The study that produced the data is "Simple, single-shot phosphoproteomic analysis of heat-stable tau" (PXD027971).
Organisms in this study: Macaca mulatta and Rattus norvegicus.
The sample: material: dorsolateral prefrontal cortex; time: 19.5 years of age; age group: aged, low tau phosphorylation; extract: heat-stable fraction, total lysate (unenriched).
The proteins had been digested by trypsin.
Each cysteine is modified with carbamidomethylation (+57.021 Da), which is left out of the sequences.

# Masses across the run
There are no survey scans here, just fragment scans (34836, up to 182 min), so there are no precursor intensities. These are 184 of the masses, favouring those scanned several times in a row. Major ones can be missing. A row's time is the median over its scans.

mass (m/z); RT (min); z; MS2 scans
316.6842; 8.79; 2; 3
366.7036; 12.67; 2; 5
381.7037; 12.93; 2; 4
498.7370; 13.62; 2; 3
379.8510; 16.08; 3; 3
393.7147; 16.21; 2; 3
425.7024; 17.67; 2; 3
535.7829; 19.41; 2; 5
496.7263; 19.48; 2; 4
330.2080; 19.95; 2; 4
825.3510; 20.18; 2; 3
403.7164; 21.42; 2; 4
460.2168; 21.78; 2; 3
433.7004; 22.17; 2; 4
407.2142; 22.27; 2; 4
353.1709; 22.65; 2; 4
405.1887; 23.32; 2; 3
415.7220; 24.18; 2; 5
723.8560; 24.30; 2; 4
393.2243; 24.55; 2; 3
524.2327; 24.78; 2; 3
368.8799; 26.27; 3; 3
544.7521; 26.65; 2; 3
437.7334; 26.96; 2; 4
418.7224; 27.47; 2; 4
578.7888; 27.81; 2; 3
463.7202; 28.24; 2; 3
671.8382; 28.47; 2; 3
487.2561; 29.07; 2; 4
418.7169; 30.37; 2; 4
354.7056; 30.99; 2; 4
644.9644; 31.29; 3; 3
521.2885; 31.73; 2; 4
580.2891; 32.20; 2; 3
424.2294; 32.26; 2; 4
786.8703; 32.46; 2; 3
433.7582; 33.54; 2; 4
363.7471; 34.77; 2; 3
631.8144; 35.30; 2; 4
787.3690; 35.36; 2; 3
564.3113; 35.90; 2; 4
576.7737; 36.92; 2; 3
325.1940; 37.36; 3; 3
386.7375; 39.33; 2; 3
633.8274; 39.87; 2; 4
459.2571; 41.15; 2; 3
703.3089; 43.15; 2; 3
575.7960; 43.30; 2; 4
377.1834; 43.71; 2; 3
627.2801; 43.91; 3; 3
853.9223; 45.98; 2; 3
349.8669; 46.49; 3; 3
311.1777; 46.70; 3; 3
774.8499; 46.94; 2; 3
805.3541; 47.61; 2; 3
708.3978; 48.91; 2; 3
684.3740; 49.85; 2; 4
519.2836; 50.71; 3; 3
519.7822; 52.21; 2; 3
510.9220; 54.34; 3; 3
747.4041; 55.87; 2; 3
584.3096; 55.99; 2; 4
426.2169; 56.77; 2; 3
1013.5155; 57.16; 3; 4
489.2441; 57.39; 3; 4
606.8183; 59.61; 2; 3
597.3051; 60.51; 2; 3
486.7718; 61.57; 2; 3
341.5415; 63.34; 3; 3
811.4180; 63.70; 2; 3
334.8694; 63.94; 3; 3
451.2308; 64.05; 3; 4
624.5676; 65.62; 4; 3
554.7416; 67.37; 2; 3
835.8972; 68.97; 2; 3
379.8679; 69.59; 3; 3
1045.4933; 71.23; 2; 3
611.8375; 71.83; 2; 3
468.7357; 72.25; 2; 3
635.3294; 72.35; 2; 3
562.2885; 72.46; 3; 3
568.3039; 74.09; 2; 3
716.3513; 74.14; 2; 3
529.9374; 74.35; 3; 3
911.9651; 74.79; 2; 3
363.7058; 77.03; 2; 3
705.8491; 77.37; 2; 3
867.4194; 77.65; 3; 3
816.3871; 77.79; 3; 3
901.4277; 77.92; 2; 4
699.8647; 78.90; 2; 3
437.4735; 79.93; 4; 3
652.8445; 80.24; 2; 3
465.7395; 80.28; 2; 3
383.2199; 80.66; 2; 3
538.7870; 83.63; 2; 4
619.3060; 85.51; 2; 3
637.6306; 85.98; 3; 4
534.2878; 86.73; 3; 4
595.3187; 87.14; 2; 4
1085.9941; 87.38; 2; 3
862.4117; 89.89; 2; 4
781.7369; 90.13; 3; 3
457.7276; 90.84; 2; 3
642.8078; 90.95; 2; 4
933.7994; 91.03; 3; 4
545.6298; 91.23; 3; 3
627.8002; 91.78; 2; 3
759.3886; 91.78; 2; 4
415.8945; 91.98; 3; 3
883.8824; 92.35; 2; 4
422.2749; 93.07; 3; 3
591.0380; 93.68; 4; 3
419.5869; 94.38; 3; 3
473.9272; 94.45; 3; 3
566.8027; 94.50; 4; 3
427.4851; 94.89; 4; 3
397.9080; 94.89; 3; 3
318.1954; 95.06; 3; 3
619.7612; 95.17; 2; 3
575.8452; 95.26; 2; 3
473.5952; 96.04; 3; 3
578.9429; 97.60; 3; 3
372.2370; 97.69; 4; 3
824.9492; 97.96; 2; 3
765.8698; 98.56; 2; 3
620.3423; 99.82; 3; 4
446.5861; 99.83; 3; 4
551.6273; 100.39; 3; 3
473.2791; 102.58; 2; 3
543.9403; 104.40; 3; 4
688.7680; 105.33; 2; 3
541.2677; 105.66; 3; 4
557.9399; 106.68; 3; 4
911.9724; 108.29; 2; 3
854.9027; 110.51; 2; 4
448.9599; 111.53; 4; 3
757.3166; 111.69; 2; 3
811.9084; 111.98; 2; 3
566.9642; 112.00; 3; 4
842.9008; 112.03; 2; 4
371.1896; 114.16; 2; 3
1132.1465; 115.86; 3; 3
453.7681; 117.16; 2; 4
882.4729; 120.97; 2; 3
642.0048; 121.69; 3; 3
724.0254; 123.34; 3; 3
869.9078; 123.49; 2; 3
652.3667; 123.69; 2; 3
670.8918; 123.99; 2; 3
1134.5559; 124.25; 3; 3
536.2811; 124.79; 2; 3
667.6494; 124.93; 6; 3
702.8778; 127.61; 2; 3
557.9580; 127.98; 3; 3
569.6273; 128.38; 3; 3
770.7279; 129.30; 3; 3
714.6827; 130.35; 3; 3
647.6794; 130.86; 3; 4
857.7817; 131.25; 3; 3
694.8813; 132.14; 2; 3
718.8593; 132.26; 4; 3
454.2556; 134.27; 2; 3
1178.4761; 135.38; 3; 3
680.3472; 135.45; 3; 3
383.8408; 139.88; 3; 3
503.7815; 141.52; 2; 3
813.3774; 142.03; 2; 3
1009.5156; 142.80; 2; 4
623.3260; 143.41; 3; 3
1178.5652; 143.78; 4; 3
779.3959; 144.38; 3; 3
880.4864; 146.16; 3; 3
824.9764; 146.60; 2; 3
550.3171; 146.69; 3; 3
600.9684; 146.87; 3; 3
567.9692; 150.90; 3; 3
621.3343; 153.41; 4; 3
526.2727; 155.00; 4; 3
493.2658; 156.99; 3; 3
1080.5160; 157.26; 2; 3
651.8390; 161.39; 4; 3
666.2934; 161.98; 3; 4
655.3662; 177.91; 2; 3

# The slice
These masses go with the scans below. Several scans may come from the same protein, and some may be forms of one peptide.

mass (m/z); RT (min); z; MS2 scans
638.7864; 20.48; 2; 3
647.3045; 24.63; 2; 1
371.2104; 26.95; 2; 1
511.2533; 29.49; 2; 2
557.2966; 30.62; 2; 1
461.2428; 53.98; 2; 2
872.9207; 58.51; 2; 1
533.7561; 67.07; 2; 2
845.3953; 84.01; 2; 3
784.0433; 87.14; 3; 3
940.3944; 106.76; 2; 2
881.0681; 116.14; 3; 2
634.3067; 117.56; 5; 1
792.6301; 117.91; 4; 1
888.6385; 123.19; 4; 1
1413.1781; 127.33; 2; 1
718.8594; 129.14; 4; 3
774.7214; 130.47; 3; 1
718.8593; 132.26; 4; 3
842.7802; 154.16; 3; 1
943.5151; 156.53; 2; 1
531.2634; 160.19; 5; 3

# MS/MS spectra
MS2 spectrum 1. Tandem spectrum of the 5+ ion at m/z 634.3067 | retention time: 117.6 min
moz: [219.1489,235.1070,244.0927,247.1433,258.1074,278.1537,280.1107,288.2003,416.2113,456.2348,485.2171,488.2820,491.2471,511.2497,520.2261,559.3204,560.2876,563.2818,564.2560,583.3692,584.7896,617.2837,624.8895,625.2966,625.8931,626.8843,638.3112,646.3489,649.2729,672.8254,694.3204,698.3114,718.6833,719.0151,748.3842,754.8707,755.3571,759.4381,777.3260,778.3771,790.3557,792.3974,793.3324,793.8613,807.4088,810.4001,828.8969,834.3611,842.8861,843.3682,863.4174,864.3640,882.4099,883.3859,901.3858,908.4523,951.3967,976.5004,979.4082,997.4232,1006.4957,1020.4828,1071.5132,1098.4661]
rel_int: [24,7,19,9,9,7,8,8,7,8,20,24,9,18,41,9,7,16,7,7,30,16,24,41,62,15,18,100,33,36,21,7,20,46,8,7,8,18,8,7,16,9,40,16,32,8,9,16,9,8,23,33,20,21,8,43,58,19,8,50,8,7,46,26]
What it could be:
1. AGEATVEDQIPPSNLETAPVEHHQGFHEK (60%)
Protein: NADH dehydrogenase [ubiquinone] flavoprotein 3, mitochondrial isoform a (NDUFV3, H9FUU3), if the peptide is right
Peak identities:
mz,ion
258.1074,b_3
511.2497,b_6-H2O
560.2876,y_4
672.8254,y_11++
718.6833,y_19+++
719.0151,y_19+++ iso1
882.4099,y_7
883.3859,b_9-H2O
901.3858,b_9
1020.4828,y_18-NH3++

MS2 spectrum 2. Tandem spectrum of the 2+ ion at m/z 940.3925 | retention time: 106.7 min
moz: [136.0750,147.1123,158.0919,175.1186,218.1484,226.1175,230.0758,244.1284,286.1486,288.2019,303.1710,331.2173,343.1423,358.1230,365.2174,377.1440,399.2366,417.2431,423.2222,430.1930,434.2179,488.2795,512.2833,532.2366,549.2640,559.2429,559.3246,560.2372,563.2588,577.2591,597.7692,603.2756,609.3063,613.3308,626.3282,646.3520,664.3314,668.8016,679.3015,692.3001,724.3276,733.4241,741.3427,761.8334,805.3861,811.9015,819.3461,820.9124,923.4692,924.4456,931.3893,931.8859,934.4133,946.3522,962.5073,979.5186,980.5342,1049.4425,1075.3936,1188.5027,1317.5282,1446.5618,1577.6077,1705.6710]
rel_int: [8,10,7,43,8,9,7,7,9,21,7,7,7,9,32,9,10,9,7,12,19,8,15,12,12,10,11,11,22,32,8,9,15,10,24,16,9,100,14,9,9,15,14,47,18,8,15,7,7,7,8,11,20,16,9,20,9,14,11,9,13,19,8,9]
What it could be: unknown

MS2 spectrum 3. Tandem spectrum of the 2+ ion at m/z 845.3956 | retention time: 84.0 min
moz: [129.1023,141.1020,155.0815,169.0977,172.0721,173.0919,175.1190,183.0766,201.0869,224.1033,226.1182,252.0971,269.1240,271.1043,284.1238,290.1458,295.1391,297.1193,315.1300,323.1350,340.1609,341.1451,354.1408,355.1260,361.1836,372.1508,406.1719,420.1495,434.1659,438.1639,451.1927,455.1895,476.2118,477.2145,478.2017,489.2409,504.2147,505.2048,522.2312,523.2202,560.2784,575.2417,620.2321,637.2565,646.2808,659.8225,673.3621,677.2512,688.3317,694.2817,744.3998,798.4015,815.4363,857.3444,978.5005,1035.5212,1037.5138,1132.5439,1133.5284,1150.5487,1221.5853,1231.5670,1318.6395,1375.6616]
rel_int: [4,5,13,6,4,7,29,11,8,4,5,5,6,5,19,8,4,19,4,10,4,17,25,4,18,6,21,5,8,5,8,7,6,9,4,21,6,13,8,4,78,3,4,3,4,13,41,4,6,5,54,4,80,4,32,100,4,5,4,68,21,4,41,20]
What it could be:
1. EANGPADGYAAIAQADR (99%)
Protein: Clathrin light chain (CLTB, H9FPR6)
Peak identities:
mz,ion
141.1020,internal PA-CO
155.0815,internal GP
169.0977,internal PA
172.0721,internal NG
173.0919,a_2
175.1190,y_1
183.0766,b_2-H2O
201.0869,b_2
226.1182,internal GPA
269.1240,internal NGP
284.1238,internal PAD
290.1458,y_2
297.1193,b_3-H2O
315.1300,b_3
340.1609,internal ANGP
341.1451,internal GPAD
354.1408,b_4-H2O
355.1260,b_4-NH3
361.1836,y_3
372.1508,b_4
451.1927,b_5-H2O
489.2409,y_4
522.2312,b_6-H2O
560.2784,y_5
575.2417,internal PADGYA
637.2565,b_7-H2O
659.8225,y_13++
673.3621,y_6
688.3317,y_14++
694.2817,b_8-H2O
744.3998,y_7
815.4363,y_8
857.3444,b_9-H2O
978.5005,y_9
1035.5212,y_10
1132.5439,y_11-H2O
1133.5284,y_11-NH3
1150.5487,y_11
1221.5853,y_12
1318.6395,y_13
1375.6616,y_14

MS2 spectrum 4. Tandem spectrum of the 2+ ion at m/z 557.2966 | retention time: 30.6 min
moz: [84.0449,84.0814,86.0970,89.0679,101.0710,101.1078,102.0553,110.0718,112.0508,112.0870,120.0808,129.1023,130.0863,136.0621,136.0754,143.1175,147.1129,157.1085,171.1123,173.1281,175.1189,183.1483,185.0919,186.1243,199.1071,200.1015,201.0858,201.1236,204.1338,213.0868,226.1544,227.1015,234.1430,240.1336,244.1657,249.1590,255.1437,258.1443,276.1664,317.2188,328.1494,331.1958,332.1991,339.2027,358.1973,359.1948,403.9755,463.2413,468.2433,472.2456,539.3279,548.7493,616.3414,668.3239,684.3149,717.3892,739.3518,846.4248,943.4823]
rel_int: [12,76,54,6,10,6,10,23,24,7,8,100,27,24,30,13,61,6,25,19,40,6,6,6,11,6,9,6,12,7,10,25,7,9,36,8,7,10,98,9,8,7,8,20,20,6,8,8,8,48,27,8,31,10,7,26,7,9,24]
What it could be:
1. VAPETPKDTR (99%)
Protein: APC membrane recruitment protein 2 (AMER2, F7HQM9)
Peak identities:
mz,ion
84.0449,imm. E-H2O
84.0814,imm. K-NH3
101.1078,imm. K
102.0553,imm. E
112.0870,imm. R-NH3
143.1175,a_2
157.1085,y_1-H2O
171.1123,b_2
175.1189,y_1
276.1664,y_2
328.1494,internal PET
359.1948,y_6++
463.2413,y_8-H2O++
472.2456,y_8++
616.3414,y_5
668.3239,internal PETPKD
717.3892,y_6
846.4248,y_7
943.4823,y_8

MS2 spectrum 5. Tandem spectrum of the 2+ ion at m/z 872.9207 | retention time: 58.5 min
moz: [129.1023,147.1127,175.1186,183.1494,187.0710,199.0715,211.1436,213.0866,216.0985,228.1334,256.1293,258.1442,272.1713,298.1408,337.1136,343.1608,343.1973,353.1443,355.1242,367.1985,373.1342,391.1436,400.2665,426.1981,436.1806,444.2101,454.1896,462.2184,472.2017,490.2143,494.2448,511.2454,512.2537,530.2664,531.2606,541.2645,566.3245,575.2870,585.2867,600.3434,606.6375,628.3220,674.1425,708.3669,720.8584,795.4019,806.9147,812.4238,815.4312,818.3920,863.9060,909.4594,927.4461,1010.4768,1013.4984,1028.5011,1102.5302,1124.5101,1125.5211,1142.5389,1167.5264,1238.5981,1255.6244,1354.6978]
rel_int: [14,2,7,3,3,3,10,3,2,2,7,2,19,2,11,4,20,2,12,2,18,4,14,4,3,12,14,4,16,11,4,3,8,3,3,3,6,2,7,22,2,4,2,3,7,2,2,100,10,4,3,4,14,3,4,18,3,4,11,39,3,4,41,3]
What it could be:
1. ESSSVLNTDPDAEKPR (99%)
Protein: Hyperpolarization activated cyclic nucleotide gated potassium channel 1 (HCN1, F6TMK4)
Peak identities:
mz,ion
175.1186,y_1
187.0710,internal DA
199.0715,b_2-H2O
213.0866,internal DP
216.0985,internal NT
228.1334,internal LN
258.1442,internal EK
272.1713,y_2
373.1342,b_4-H2O
391.1436,b_4
400.2665,y_3
444.2101,internal LNTD
462.2184,a_5
472.2017,b_5-H2O
490.2143,b_5
541.2645,internal PDAEK
585.2867,b_6-H2O
600.3434,y_5
628.3220,y_11++
795.4019,y_7-NH3
812.4238,y_7
818.3920,b_8
863.9060,prec-H2O++
927.4461,y_8
1010.4768,y_9-H2O
1028.5011,y_9
1125.5211,y_10-NH3
1142.5389,y_10
1238.5981,y_11-NH3
1255.6244,y_11
1354.6978,y_12

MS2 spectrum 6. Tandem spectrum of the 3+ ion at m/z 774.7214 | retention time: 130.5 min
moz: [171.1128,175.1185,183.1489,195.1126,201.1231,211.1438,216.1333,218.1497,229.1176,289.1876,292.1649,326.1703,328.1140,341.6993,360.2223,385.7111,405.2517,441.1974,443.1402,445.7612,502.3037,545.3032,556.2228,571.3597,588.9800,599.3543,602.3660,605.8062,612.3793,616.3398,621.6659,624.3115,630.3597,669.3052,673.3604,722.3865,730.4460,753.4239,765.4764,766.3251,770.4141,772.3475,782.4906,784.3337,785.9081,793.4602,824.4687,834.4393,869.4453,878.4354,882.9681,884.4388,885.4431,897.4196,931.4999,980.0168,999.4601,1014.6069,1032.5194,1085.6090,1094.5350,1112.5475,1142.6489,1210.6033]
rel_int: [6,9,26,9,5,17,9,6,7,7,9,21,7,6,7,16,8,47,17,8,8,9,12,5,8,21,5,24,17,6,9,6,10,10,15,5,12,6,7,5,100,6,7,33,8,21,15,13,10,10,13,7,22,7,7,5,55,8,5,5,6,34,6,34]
What it could be:
1. (-17.03)-QGWRPSSQEDSVEAGLPLQVR (60%)
Protein: Chromogranin-A (CHGA, H9FPA7), if the peptide is right
Peak identities:
mz,ion
175.1185,y_1
612.3793,y_5
765.4764,y_7-NH3
782.4906,y_7

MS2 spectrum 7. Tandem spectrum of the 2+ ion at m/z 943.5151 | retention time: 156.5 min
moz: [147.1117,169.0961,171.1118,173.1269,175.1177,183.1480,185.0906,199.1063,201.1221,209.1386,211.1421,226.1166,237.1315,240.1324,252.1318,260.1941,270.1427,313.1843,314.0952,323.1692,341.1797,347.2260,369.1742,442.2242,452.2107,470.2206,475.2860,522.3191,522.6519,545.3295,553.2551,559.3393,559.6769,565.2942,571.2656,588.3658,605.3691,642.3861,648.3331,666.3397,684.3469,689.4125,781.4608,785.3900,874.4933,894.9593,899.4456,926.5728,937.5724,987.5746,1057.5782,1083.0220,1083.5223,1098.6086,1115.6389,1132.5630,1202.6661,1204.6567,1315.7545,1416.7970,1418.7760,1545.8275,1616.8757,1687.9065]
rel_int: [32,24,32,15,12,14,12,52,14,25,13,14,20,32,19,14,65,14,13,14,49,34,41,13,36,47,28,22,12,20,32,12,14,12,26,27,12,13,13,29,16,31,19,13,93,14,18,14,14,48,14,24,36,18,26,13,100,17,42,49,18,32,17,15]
What it could be:
1. TPAAETLSQLGQTLQSLK (99%)
Protein: Neuronal pentraxin-1 (NPTX1, F7BPE4)
Peak identities:
mz,ion
147.1117,y_1
169.0961,internal PA
171.1118,a_2
173.1269,internal LS-CO
199.1063,b_2
201.1221,internal LS
240.1324,internal PAA
252.1318,b_3-H2O
260.1941,y_2
270.1427,b_3
313.1843,a_4
323.1692,b_4-H2O
341.1797,b_4
347.2260,y_3
369.1742,internal PAAE
442.2242,a_5
452.2107,b_5-H2O
470.2206,b_5
475.2860,y_4
553.2551,b_6-H2O
571.2656,b_6
588.3658,y_5
666.3397,b_7-H2O
684.3469,b_7
689.4125,y_6
874.4933,y_8
899.4456,b_9
987.5746,y_9
1098.6086,y_10-NH3
1115.6389,y_10
1202.6661,y_11
1315.7545,y_12
1416.7970,y_13
1545.8275,y_14
1616.8757,y_15
1687.9065,y_16

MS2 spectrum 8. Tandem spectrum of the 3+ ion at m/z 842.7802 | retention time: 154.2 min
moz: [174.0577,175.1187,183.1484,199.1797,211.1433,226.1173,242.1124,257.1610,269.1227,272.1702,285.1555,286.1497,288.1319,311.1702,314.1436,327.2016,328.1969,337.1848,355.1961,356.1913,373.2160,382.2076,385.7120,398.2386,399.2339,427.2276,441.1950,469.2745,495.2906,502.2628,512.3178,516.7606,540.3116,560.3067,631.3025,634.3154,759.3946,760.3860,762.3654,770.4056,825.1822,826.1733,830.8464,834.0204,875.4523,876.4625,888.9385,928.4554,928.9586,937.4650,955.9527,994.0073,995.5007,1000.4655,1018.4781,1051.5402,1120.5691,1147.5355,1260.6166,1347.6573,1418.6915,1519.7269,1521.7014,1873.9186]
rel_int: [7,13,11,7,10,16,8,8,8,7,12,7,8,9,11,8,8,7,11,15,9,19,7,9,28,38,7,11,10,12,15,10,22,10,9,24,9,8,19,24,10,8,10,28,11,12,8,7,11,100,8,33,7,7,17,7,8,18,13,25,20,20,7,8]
What it could be:
1. AAGGGLILPGSLTASLECVKEETPR (99%)
Protein: APC membrane recruitment protein 2 (AMER2, F7HQM9)
Peak identities:
mz,ion
175.1187,y_1
183.1484,internal LP-CO
211.1433,internal LP
242.1124,internal PGS
272.1702,y_2
285.1555,internal GGGL
286.1497,a_5
314.1436,b_5
355.1961,internal LPGS
356.1913,y_3-NH3
373.2160,y_3
399.2339,a_6
427.2276,b_6
502.2628,y_4
512.3178,a_7
540.3116,b_7
631.3025,y_5
759.3946,y_6
888.9385,y_16++
928.4554,y_17-H2O++
928.9586,y_17-NH3++
937.4650,y_17++
994.0073,y_18++
1147.5355,y_9
1260.6166,y_10
1347.6573,y_11
1418.6915,y_12
1519.7269,y_13
1873.9186,y_17

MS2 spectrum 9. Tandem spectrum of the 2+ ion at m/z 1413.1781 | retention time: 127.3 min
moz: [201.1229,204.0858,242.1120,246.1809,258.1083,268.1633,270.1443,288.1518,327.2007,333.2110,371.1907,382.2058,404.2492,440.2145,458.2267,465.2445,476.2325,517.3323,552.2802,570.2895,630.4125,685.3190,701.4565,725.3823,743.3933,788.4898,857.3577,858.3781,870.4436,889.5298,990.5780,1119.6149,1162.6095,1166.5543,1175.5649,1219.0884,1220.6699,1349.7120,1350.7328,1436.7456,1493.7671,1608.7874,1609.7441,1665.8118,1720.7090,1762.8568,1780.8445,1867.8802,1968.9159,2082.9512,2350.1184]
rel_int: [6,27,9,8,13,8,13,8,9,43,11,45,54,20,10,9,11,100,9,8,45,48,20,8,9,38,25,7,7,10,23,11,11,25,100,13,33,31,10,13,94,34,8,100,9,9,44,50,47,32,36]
What it could be:
1. TSSLSPGLNTSN(+0.98)GDGSETETTSAILASVK (98%)
Protein: Catenin delta 2 (CTNND2, F7F975)
Peak identities:
mz,ion
201.1229,internal SL
242.1120,internal SPG
246.1809,y_2
258.1083,b_3-H2O
268.1633,internal PGL
333.2110,y_3
371.1907,b_4-H2O
382.2058,internal PGLN
404.2492,y_4
458.2267,b_5-H2O
476.2325,b_5
517.3323,y_5
570.2895,internal PGLNTS
630.4125,y_6
701.4565,y_7
725.3823,b_8-H2O
743.3933,b_8
788.4898,y_8
889.5298,y_9
990.5780,y_10
1119.6149,y_11
1166.5543,y_24-H2O++
1175.5649,y_24++
1219.0884,y_25++
1220.6699,y_12
1349.7120,y_13
1436.7456,y_14
1493.7671,y_15
1608.7874,y_16
1665.8118,y_17
1762.8568,y_18-H2O
1780.8445,y_18
1867.8802,y_19
1968.9159,y_20
2082.9512,y_21
2350.1184,y_24

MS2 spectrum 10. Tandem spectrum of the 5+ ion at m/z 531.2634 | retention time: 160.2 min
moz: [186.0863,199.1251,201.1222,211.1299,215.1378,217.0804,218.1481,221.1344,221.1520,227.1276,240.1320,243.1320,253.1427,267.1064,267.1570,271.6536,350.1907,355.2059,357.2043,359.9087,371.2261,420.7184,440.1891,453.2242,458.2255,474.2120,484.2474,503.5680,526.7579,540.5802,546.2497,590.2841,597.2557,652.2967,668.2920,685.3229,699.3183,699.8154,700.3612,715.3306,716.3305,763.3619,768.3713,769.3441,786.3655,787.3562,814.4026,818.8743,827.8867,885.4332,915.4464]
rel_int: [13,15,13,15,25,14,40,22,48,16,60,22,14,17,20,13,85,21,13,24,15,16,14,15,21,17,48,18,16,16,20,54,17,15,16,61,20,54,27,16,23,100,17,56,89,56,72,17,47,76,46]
What it could be: no peptide assigned

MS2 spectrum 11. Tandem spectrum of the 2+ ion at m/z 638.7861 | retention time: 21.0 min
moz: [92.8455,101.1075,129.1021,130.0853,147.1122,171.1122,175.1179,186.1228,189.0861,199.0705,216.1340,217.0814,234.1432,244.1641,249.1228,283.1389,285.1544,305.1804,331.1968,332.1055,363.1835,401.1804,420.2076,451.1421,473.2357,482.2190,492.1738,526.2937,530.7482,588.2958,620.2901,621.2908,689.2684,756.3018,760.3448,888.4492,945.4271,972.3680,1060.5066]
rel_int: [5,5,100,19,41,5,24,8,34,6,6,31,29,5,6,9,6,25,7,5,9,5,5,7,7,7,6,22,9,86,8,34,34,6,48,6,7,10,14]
What it could be:
1. SEN(+0.98)GKGDPADASK (99%)
Protein: APC membrane recruitment protein 2 (AMER2, F7HQM9)
Peak identities:
mz,ion
101.1075,imm. K
129.1021,y_1-H2O
130.0853,y_1-NH3
147.1122,y_1
186.1228,internal GK
189.0861,a_2
199.0705,b_2-H2O
216.1340,y_2-H2O
217.0814,b_2
234.1432,y_2
305.1804,y_3
332.1055,b_3
420.2076,y_4
473.2357,y_10++
530.7482,y_11++
588.2958,y_6
689.2684,b_7
760.3448,y_8
888.4492,y_9

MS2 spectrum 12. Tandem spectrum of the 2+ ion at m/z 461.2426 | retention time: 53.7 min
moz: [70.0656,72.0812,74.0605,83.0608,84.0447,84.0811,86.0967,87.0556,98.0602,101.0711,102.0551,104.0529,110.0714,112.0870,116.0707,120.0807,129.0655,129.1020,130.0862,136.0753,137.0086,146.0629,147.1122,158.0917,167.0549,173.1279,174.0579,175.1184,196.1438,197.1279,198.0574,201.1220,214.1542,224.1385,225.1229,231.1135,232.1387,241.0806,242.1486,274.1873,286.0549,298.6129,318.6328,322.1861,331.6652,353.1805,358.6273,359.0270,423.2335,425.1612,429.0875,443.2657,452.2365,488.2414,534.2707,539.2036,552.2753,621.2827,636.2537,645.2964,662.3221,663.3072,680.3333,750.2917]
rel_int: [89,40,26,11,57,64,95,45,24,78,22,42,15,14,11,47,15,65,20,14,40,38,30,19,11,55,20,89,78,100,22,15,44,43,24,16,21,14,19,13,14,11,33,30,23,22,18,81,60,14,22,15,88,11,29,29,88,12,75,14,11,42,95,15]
What it could be:
1. QLQETFR (99%)
Protein: NADH dehydrogenase [ubiquinone] flavoprotein 3, mitochondrial isoform a (NDUFV3, H9FUU3)
Peak identities:
mz,ion
74.0605,imm. T
84.0447,imm. E-H2O
86.0967,imm. L/I
101.0711,a_1
102.0551,imm. E
112.0870,imm. R-NH3
120.0807,imm. F
158.0917,y_1-NH3
175.1184,y_1
214.1542,a_2
224.1385,b_2-H2O
225.1229,b_2-NH3
242.1486,b_2
322.1861,y_2
331.6652,y_5-H2O++
353.1805,b_3-NH3
423.2335,y_3
452.2365,prec-H2O++
552.2753,y_4
662.3221,y_5-H2O
663.3072,y_5-NH3
680.3333,y_5

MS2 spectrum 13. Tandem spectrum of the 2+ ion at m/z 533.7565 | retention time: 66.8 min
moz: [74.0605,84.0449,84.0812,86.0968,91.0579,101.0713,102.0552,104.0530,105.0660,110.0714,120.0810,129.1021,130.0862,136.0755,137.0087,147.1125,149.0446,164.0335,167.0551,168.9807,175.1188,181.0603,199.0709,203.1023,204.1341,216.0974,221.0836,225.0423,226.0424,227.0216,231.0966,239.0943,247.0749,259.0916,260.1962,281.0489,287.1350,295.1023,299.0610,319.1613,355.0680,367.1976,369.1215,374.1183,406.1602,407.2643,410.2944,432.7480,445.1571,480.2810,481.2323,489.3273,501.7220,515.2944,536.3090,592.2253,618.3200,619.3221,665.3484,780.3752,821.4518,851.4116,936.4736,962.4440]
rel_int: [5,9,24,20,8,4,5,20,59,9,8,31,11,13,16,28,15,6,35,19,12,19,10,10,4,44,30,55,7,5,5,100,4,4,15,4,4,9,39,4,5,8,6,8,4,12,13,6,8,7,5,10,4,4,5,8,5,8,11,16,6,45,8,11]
What it could be:
1. SQADEEFLK (99%)
Protein: NADH dehydrogenase [ubiquinone] flavoprotein 3, mitochondrial isoform a (NDUFV3, H9FUU3)
Peak identities:
mz,ion
84.0449,imm. E-H2O
84.0812,imm. K-NH3
86.0968,imm. L/I
101.0713,imm. Q
102.0552,imm. E
120.0810,imm. F
129.1021,y_1-H2O
130.0862,y_1-NH3
147.1125,y_1
199.0709,b_2-NH3
216.0974,b_2
260.1962,y_2
287.1350,b_3
374.1183,internal DEE
406.1602,internal EEF
407.2643,y_3
445.1571,internal ADEE
481.2323,y_8-H2O++
536.3090,y_4
665.3484,y_5
780.3752,y_6
851.4116,y_7
962.4440,y_8-NH3
Probable co-eluting peptide: MDNQVLGYK (2+), giving b_2 247.0749, y_3 367.1976, y_4 480.2810, y_7 821.4518, y_8 936.4736

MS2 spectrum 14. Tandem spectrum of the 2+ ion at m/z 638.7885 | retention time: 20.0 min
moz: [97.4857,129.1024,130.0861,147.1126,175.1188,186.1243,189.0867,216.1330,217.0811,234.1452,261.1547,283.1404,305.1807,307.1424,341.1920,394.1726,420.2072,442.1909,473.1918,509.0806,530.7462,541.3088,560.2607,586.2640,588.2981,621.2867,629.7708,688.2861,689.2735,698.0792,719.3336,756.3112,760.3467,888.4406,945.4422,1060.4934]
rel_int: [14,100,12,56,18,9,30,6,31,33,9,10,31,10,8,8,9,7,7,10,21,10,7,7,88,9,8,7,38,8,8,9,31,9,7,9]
The same precursor as scan 11. The peaks in common include scan 11's y_1, y_2, y_3, y_4, y_6, y_8, y_9 and y_11++.
What it could be:
1. SEN(+0.98)GKGDPADASK (90%)
Protein: APC membrane recruitment protein 2 (AMER2, F7HQM9)
Peak identities:
mz,ion
129.1024,y_1-H2O
130.0861,y_1-NH3
147.1126,y_1
186.1243,internal GK
189.0867,a_2
216.1330,y_2-H2O
217.0811,b_2
234.1452,y_2
305.1807,y_3
420.2072,y_4
442.1909,internal PADAS
530.7462,y_11++
586.2640,y_12-H2O++
588.2981,y_6
629.7708,prec-H2O++
689.2735,b_7
760.3467,y_8
888.4406,y_9
1060.4934,y_11

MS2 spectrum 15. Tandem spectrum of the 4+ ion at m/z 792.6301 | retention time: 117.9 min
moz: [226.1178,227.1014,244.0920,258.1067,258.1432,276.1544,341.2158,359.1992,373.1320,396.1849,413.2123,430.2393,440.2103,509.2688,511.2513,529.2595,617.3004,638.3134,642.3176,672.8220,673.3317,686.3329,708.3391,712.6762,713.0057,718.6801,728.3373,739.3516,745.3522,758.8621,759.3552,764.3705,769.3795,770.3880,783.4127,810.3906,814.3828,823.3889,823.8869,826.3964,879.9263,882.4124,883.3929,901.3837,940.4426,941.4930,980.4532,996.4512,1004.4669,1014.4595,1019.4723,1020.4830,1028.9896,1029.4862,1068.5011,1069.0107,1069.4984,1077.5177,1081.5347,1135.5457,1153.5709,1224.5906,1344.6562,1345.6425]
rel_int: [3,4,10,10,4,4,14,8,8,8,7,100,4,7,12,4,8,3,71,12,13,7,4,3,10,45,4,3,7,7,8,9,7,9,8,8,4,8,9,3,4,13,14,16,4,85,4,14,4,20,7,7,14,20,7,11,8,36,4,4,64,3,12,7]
What it could be:
1. AGEATVEDQIPPSNLETAPVEHHQGFHEK (99%)
Protein: NADH dehydrogenase [ubiquinone] flavoprotein 3, mitochondrial isoform a (NDUFV3, H9FUU3)
Peak identities:
mz,ion
258.1067,b_3
258.1432,y_2-H2O
276.1544,y_2
373.1320,internal EDQ
396.1849,y_3-NH3
413.2123,y_3
509.2688,internal PPSNL
511.2513,b_6-H2O
529.2595,b_6
617.3004,y_5
638.3134,internal PPSNLE
672.8220,y_11++
686.3329,y_18+++
708.3391,y_12++
718.6801,y_19+++
728.3373,y_6-NH3
745.3522,y_6
758.8621,y_13++
814.3828,y_14-H2O++
823.3889,y_14++
823.8869,y_14++ iso1
879.9263,y_15++
882.4124,y_7
901.3837,b_9
980.4532,y_17++
996.4512,b_10-H2O
1014.4595,b_10
1019.4723,y_8
1020.4830,y_18-NH3++
1028.9896,y_18++
1029.4862,y_18++ iso1
1068.5011,y_19-H2O++
1069.0107,y_19-NH3++
1077.5177,y_19++

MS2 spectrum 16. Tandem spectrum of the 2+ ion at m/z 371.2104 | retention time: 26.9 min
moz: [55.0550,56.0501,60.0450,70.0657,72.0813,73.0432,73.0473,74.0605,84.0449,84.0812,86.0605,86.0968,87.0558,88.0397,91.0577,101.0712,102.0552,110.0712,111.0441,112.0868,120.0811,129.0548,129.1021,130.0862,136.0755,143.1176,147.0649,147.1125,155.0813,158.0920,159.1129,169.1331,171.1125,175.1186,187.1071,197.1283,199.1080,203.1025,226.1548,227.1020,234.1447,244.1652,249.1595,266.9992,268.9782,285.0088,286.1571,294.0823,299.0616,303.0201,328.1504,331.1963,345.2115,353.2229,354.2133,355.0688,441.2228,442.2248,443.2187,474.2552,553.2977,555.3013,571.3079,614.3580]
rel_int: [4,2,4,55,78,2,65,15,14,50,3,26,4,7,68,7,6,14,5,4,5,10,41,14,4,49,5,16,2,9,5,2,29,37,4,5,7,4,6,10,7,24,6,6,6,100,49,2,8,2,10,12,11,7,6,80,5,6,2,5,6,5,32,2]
Compared with scan 4, this peptide measures about 372.17 Da lighter. Shared peaks include scan 4's b_2. Shifted by that mass, divided by the ion's charge: that scan's y_5 to 244.1652 (y_2 here), y_6 to 345.2115 (y_3 here), y_7 to 474.2552 (y_4 here), y_8 to 571.3079 (y_5 here), y_8++ to 286.1571 (y_5++ here).
What it could be:
1. VAPETPK (99%)
Protein: APC membrane recruitment protein 2 (AMER2, F7HQM9)
Peak identities:
mz,ion
70.0657,imm. P
72.0813,imm. V
74.0605,imm. T
84.0449,imm. E-H2O
84.0812,imm. K-NH3
102.0552,imm. E
129.1021,y_1-H2O
130.0862,y_1-NH3
143.1176,a_2
147.1125,y_1
171.1125,b_2
226.1548,y_2-H2O
244.1652,y_2
286.1571,y_5++
328.1504,internal PET
345.2115,y_3
474.2552,y_4
553.2977,y_5-H2O
571.3079,y_5

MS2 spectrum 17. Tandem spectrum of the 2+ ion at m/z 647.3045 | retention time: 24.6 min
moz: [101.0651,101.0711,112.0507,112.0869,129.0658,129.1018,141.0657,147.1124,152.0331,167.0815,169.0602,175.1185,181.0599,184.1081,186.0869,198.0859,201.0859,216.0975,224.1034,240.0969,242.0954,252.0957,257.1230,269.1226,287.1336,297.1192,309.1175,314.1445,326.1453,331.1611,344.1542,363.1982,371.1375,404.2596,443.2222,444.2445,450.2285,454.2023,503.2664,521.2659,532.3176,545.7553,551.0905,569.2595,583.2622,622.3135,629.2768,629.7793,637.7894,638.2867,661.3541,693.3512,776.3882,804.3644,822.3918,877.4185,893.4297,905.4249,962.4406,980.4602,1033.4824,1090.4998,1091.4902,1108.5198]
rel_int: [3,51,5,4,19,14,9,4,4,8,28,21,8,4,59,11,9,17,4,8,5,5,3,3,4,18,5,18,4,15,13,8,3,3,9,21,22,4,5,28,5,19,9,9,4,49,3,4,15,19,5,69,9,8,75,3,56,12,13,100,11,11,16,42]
What it could be:
1. GQQSAEATASTSR (99%)
Protein: PNMA-like protein 1 (EGK_10792, G7NN08)
Peak identities:
mz,ion
101.0711,imm. Q
112.0869,imm. R-NH3
169.0602,b_2-NH3
175.1185,y_1
186.0869,b_2
198.0859,internal QS-H2O
201.0859,internal AE
216.0975,internal QS
257.1230,internal QQ
269.1226,internal QSA-H2O
287.1336,internal QSA
297.1192,b_3-NH3
314.1445,b_3
326.1453,internal QQS-H2O
331.1611,internal ATAS
344.1542,internal QQS
363.1982,y_3
450.2285,y_4
454.2023,b_5-H2O
521.2659,y_5
545.7553,y_11-H2O++
622.3135,y_6
693.3512,y_7
822.3918,y_8
893.4297,y_9
980.4602,y_10
1090.4998,y_11-H2O
1091.4902,y_11-NH3
1108.5198,y_11
Probable co-eluting peptide: QMQEDEQKTR (2+), giving y_3 404.2596, y_4 532.3176, y_6 776.3882, y_7 905.4249, y_8 1033.4824

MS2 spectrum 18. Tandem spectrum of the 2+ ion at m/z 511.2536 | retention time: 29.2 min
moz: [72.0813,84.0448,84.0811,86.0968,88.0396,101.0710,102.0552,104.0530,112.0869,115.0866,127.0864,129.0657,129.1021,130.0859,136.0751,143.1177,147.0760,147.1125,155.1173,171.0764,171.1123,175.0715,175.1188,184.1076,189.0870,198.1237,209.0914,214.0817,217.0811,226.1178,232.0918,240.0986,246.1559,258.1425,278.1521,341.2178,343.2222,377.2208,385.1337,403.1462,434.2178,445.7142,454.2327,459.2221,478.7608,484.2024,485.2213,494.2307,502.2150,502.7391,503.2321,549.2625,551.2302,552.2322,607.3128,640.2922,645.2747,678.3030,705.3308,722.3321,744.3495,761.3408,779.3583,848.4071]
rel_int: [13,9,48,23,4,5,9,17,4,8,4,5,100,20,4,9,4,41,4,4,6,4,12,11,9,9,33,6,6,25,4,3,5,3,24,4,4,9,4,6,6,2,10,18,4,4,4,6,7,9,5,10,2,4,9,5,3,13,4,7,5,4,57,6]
What it could be:
1. NKGDTEVMK (99%)
Protein: Chromogranin-A (CHGA, H9FPA7)
Peak identities:
mz,ion
72.0813,imm. V
84.0448,imm. E-H2O
84.0811,imm. K-NH3
88.0396,imm. D
102.0552,imm. E
104.0530,imm. M
129.1021,y_1-H2O
130.0859,y_1-NH3
147.1125,y_1
226.1178,b_2-NH3
278.1521,y_2
377.2208,y_3
403.1462,internal GDTE
445.7142,y_8-NH3++
454.2327,y_8++
502.7391,prec-NH3++
607.3128,y_5
722.3321,y_6
744.3495,b_7
761.3408,y_7-H2O
779.3583,y_7

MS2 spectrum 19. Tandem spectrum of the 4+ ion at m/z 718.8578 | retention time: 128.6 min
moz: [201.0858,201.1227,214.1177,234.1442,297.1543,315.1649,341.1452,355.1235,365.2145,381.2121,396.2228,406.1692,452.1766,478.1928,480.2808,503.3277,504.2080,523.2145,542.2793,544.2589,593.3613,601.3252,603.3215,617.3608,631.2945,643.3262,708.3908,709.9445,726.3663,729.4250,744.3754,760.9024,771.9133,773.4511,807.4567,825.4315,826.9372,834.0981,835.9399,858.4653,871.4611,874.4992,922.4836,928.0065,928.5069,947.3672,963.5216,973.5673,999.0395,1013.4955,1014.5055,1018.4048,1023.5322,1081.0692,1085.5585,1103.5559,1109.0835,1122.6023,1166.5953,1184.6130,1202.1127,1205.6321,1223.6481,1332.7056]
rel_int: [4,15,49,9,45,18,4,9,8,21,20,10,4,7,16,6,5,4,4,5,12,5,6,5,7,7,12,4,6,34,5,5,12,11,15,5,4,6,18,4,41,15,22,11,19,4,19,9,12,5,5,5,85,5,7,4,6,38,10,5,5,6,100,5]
What it could be:
1. EAN(+0.98)GPADGYAAIAQADRLTQEPESIRK (95%)
Protein: Clathrin light chain (CLTB, H9FPR6)
Peak identities:
mz,ion
201.0858,b_2
341.1452,internal AN(+0.98)GP
355.1235,b_4-H2O
365.2145,y_6++
452.1766,b_5-H2O
503.3277,y_4
504.2080,internal PADGY
523.2145,b_6-H2O
729.4250,y_6
771.9133,y_13++
826.9372,y_14-H2O++
834.0981,y_23+++
835.9399,y_14++
858.4653,y_7
871.4611,y_15++
928.0065,y_16++
928.5069,y_16++ iso1
947.3672,b_10
963.5216,y_17++
999.0395,y_18++
1018.4048,b_11
1109.0835,y_20++
1166.5953,y_21++
1202.1127,y_22++

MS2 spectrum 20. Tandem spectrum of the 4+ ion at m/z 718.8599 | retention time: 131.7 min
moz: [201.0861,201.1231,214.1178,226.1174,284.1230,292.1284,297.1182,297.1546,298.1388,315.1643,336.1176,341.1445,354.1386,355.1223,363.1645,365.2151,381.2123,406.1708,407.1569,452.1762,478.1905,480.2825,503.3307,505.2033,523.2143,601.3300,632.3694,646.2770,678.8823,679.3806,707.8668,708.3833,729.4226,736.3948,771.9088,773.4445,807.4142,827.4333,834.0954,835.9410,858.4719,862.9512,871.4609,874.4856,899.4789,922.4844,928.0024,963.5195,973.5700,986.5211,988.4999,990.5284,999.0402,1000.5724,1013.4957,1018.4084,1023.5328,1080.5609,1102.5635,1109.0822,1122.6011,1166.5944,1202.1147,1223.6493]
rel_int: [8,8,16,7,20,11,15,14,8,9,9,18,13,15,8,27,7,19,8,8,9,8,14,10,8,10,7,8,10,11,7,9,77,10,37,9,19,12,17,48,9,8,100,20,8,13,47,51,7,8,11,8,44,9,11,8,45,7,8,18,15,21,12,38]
What it could be:
1. EANGPADGYAAIAQADRLTQEPESIRK with an M+1 precursor (40%)
2. EAN(+0.98)GPADGYAAIAQADRLTQEPESIRK (25%)
The 1 Da shift has two readings: isotope or deamidation.
Protein: Clathrin light chain (CLTB, H9FPR6), if the peptide is right
Peak identities (first sequence):
mz,ion
201.0861,b_2
201.1231,internal SI
226.1174,internal GPA
284.1230,internal PAD
292.1284,internal GYA
297.1182,b_3-H2O
336.1176,internal DGY
341.1445,internal GPAD
354.1386,b_4-H2O
355.1223,b_4-NH3
363.1645,internal GYAA
365.2151,y_6++
407.1569,internal ADGY
452.1762,b_5-NH3
503.3307,y_4
523.2143,b_6-NH3
632.3694,y_5
678.8823,y_11++
679.3806,y_11++ iso1
729.4226,y_6
736.3948,y_12++
771.9088,y_13++
827.4333,y_14-NH3++
834.0954,y_23+++
835.9410,y_14++
858.4719,y_7
862.9512,y_15-NH3++
871.4609,y_15++
928.0024,y_16++
963.5195,y_17++
986.5211,y_8
990.5284,y_18-NH3++
999.0402,y_18++
1080.5609,y_19++
1109.0822,y_20++
1166.5944,y_21++
1202.1147,y_22++

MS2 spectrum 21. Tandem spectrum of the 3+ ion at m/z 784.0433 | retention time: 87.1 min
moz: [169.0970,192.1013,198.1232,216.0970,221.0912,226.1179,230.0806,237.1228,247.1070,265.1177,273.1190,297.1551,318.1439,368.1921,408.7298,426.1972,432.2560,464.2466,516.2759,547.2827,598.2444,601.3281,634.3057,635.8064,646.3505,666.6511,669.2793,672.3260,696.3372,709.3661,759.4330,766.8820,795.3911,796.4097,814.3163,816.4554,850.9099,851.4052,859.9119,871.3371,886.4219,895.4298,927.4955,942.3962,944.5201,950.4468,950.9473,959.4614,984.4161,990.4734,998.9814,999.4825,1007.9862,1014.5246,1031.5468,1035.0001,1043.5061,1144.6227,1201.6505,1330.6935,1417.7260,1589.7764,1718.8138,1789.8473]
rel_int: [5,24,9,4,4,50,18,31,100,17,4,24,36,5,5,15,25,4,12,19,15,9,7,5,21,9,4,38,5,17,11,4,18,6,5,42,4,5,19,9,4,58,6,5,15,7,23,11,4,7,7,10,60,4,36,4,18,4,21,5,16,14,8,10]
What it could be:
1. YTAPQAEGDSEGLSQGLVDREK (99%)
Protein: Chromogranin-A (CHGA, H9FPA7)
Peak identities:
mz,ion
169.0970,internal AP
198.1232,internal PQ-CO
216.0970,internal SQ
226.1179,internal PQ
237.1228,a_2
247.1070,b_2-H2O
265.1177,b_2
273.1190,internal SQG
297.1551,internal APQ
318.1439,b_3-H2O
368.1921,internal APQA
408.7298,y_7++
426.1972,internal PQAE
432.2560,y_3
464.2466,y_8-NH3++
516.2759,y_9++
547.2827,y_4
598.2444,internal PQAEGD
601.3281,y_11++
646.3505,y_5
672.3260,y_19+++
709.3661,y_13++
759.4330,y_6
766.8820,y_14++
795.3911,y_15++
816.4554,y_7
850.9099,y_16-H2O++
851.4052,y_16-NH3++
859.9119,y_16++
886.4219,y_17-H2O++
895.4298,y_17++
927.4955,y_8-NH3
944.5201,y_8
950.4468,y_18-H2O++
950.9473,y_18-NH3++
959.4614,y_18++
998.9814,y_19-H2O++
999.4825,y_19-H2O++ iso1
1007.9862,y_19++
1014.5246,y_9-NH3
1031.5468,y_9
1035.0001,y_20-NH3++
1043.5061,y_20++
1144.6227,y_10
1201.6505,y_11
1330.6935,y_12
1417.7260,y_13
1589.7764,y_15
1718.8138,y_16
1789.8473,y_17

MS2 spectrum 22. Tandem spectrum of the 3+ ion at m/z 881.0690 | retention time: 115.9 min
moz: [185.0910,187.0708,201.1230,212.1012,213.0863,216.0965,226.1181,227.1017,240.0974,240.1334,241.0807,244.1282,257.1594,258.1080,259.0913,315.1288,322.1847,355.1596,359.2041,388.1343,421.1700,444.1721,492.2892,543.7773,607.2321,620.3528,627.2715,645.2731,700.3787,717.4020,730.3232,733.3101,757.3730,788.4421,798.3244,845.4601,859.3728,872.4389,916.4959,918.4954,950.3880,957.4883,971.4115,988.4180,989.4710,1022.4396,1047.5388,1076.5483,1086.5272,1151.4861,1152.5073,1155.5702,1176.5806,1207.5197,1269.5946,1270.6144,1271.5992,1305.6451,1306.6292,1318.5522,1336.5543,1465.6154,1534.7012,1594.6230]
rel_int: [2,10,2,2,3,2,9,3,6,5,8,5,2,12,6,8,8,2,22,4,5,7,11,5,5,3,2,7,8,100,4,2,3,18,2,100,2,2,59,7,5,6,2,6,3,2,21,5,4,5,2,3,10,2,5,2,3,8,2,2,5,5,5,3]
What it could be:
1. GEQEYSQQKEEEEMAGAPQGLFR (99%)
Protein: Chromogranin-A (CHGA, H9FPA7)
Peak identities:
mz,ion
187.0708,b_2
216.0965,internal SQ
226.1181,internal PQ
240.0974,internal EQ-H2O
241.0807,internal EE-H2O
257.1594,internal QK
258.1080,internal EQ
259.0913,internal EE
315.1288,b_3
322.1847,y_2
359.2041,y_6++
388.1343,internal EEE
421.1700,internal QEY
444.1721,b_4
492.2892,y_4
607.2321,b_5
620.3528,y_5
700.3787,y_6-NH3
717.4020,y_6
733.3101,b_12++
788.4421,y_7
845.4601,y_8
916.4959,y_9
950.3880,b_8
1047.5388,y_10
1151.4861,b_21-H2O++
1176.5806,y_11
1207.5197,b_10
1305.6451,y_12
1318.5522,b_11-H2O
1336.5543,b_11
1465.6154,b_12
1594.6230,b_13

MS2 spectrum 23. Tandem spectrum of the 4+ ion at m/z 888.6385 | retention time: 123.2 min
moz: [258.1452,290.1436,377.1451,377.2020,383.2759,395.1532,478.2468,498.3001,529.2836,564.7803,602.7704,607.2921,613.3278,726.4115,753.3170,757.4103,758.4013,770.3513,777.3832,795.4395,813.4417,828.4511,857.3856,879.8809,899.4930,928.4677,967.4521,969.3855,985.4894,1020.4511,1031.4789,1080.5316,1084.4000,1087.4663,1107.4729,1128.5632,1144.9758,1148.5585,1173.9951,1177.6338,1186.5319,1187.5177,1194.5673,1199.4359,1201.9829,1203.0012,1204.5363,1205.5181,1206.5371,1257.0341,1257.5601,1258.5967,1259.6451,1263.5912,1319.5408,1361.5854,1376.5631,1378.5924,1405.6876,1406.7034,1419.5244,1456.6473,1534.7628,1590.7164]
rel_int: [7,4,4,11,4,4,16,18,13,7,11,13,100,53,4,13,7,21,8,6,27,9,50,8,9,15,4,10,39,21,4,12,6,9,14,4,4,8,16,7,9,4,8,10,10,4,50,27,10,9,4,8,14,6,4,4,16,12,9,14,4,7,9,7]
What it could be: not identified

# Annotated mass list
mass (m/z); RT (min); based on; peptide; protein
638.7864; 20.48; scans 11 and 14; SEN(+0.98)GKGDPADASK; AMER2
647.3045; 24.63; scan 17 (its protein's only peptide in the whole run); GQQSAEATASTSR; PNMA-like protein 1 (G7NN08) (rests on one peptide)
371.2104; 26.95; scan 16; VAPETPK; AMER2
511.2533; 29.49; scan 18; NKGDTEVMK; CHGA
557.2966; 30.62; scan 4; VAPETPKDTR; AMER2
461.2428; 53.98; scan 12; QLQETFR; NDUFV3
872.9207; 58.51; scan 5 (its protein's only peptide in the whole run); ESSSVLNTDPDAEKPR; HCN1 (rests on one peptide)
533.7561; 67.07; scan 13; SQADEEFLK; NDUFV3
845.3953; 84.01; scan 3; EANGPADGYAAIAQADR; CLTB
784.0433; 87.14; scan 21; YTAPQAEGDSEGLSQGLVDREK; CHGA
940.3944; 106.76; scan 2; no label; -
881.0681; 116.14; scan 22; GEQEYSQQKEEEEMAGAPQGLFR; CHGA
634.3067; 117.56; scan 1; AGEATVEDQIPPSNLETAPVEHHQGFHEK (uncertain); NDUFV3, if the peptide is right
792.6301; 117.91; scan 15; AGEATVEDQIPPSNLETAPVEHHQGFHEK; NDUFV3
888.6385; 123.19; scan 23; no label; -
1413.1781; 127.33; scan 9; TSSLSPGLNTSN(+0.98)GDGSETETTSAILASVK; CTNND2
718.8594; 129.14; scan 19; EAN(+0.98)GPADGYAAIAQADRLTQEPESIRK; CLTB
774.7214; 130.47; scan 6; (-17.03)-QGWRPSSQEDSVEAGLPLQVR (uncertain); CHGA, if the peptide is right
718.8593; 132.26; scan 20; EANGPADGYAAIAQADRLTQEPESIRK with an M+1 precursor (only a guess); CLTB, if the peptide is right
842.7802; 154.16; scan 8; AAGGGLILPGSLTASLECVKEETPR; AMER2
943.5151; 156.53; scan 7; TPAAETLSQLGQTLQSLK; NPTX1
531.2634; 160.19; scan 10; no label; -

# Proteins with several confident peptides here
- Scans 3 and 19: 2 peptides of Clathrin light chain (CLTB, H9FPR6). These scans cover residues 79-105 of its 229 residues. Scan 20 may belong here too.
- Scans 4, 8, 11, 14 and 16: 4 peptides of APC membrane recruitment protein 2 (AMER2, F7HQM9). These scans cover residues 171-183, 217-241 and 347-356 of its 550 residues.
- Scans 12, 13 and 15: 3 peptides of NADH dehydrogenase [ubiquinone] flavoprotein 3, mitochondrial isoform a (NDUFV3, H9FUU3). These scans cover residues 252-260, 267-273 and 366-394 of its 473 residues. Scan 1 may belong here too.
- Scans 18, 21 and 22: 3 peptides of Chromogranin-A (CHGA, H9FPA7). These scans cover residues 26-34, 194-215 and 297-319 of its 458 residues. Scan 6 may belong here too.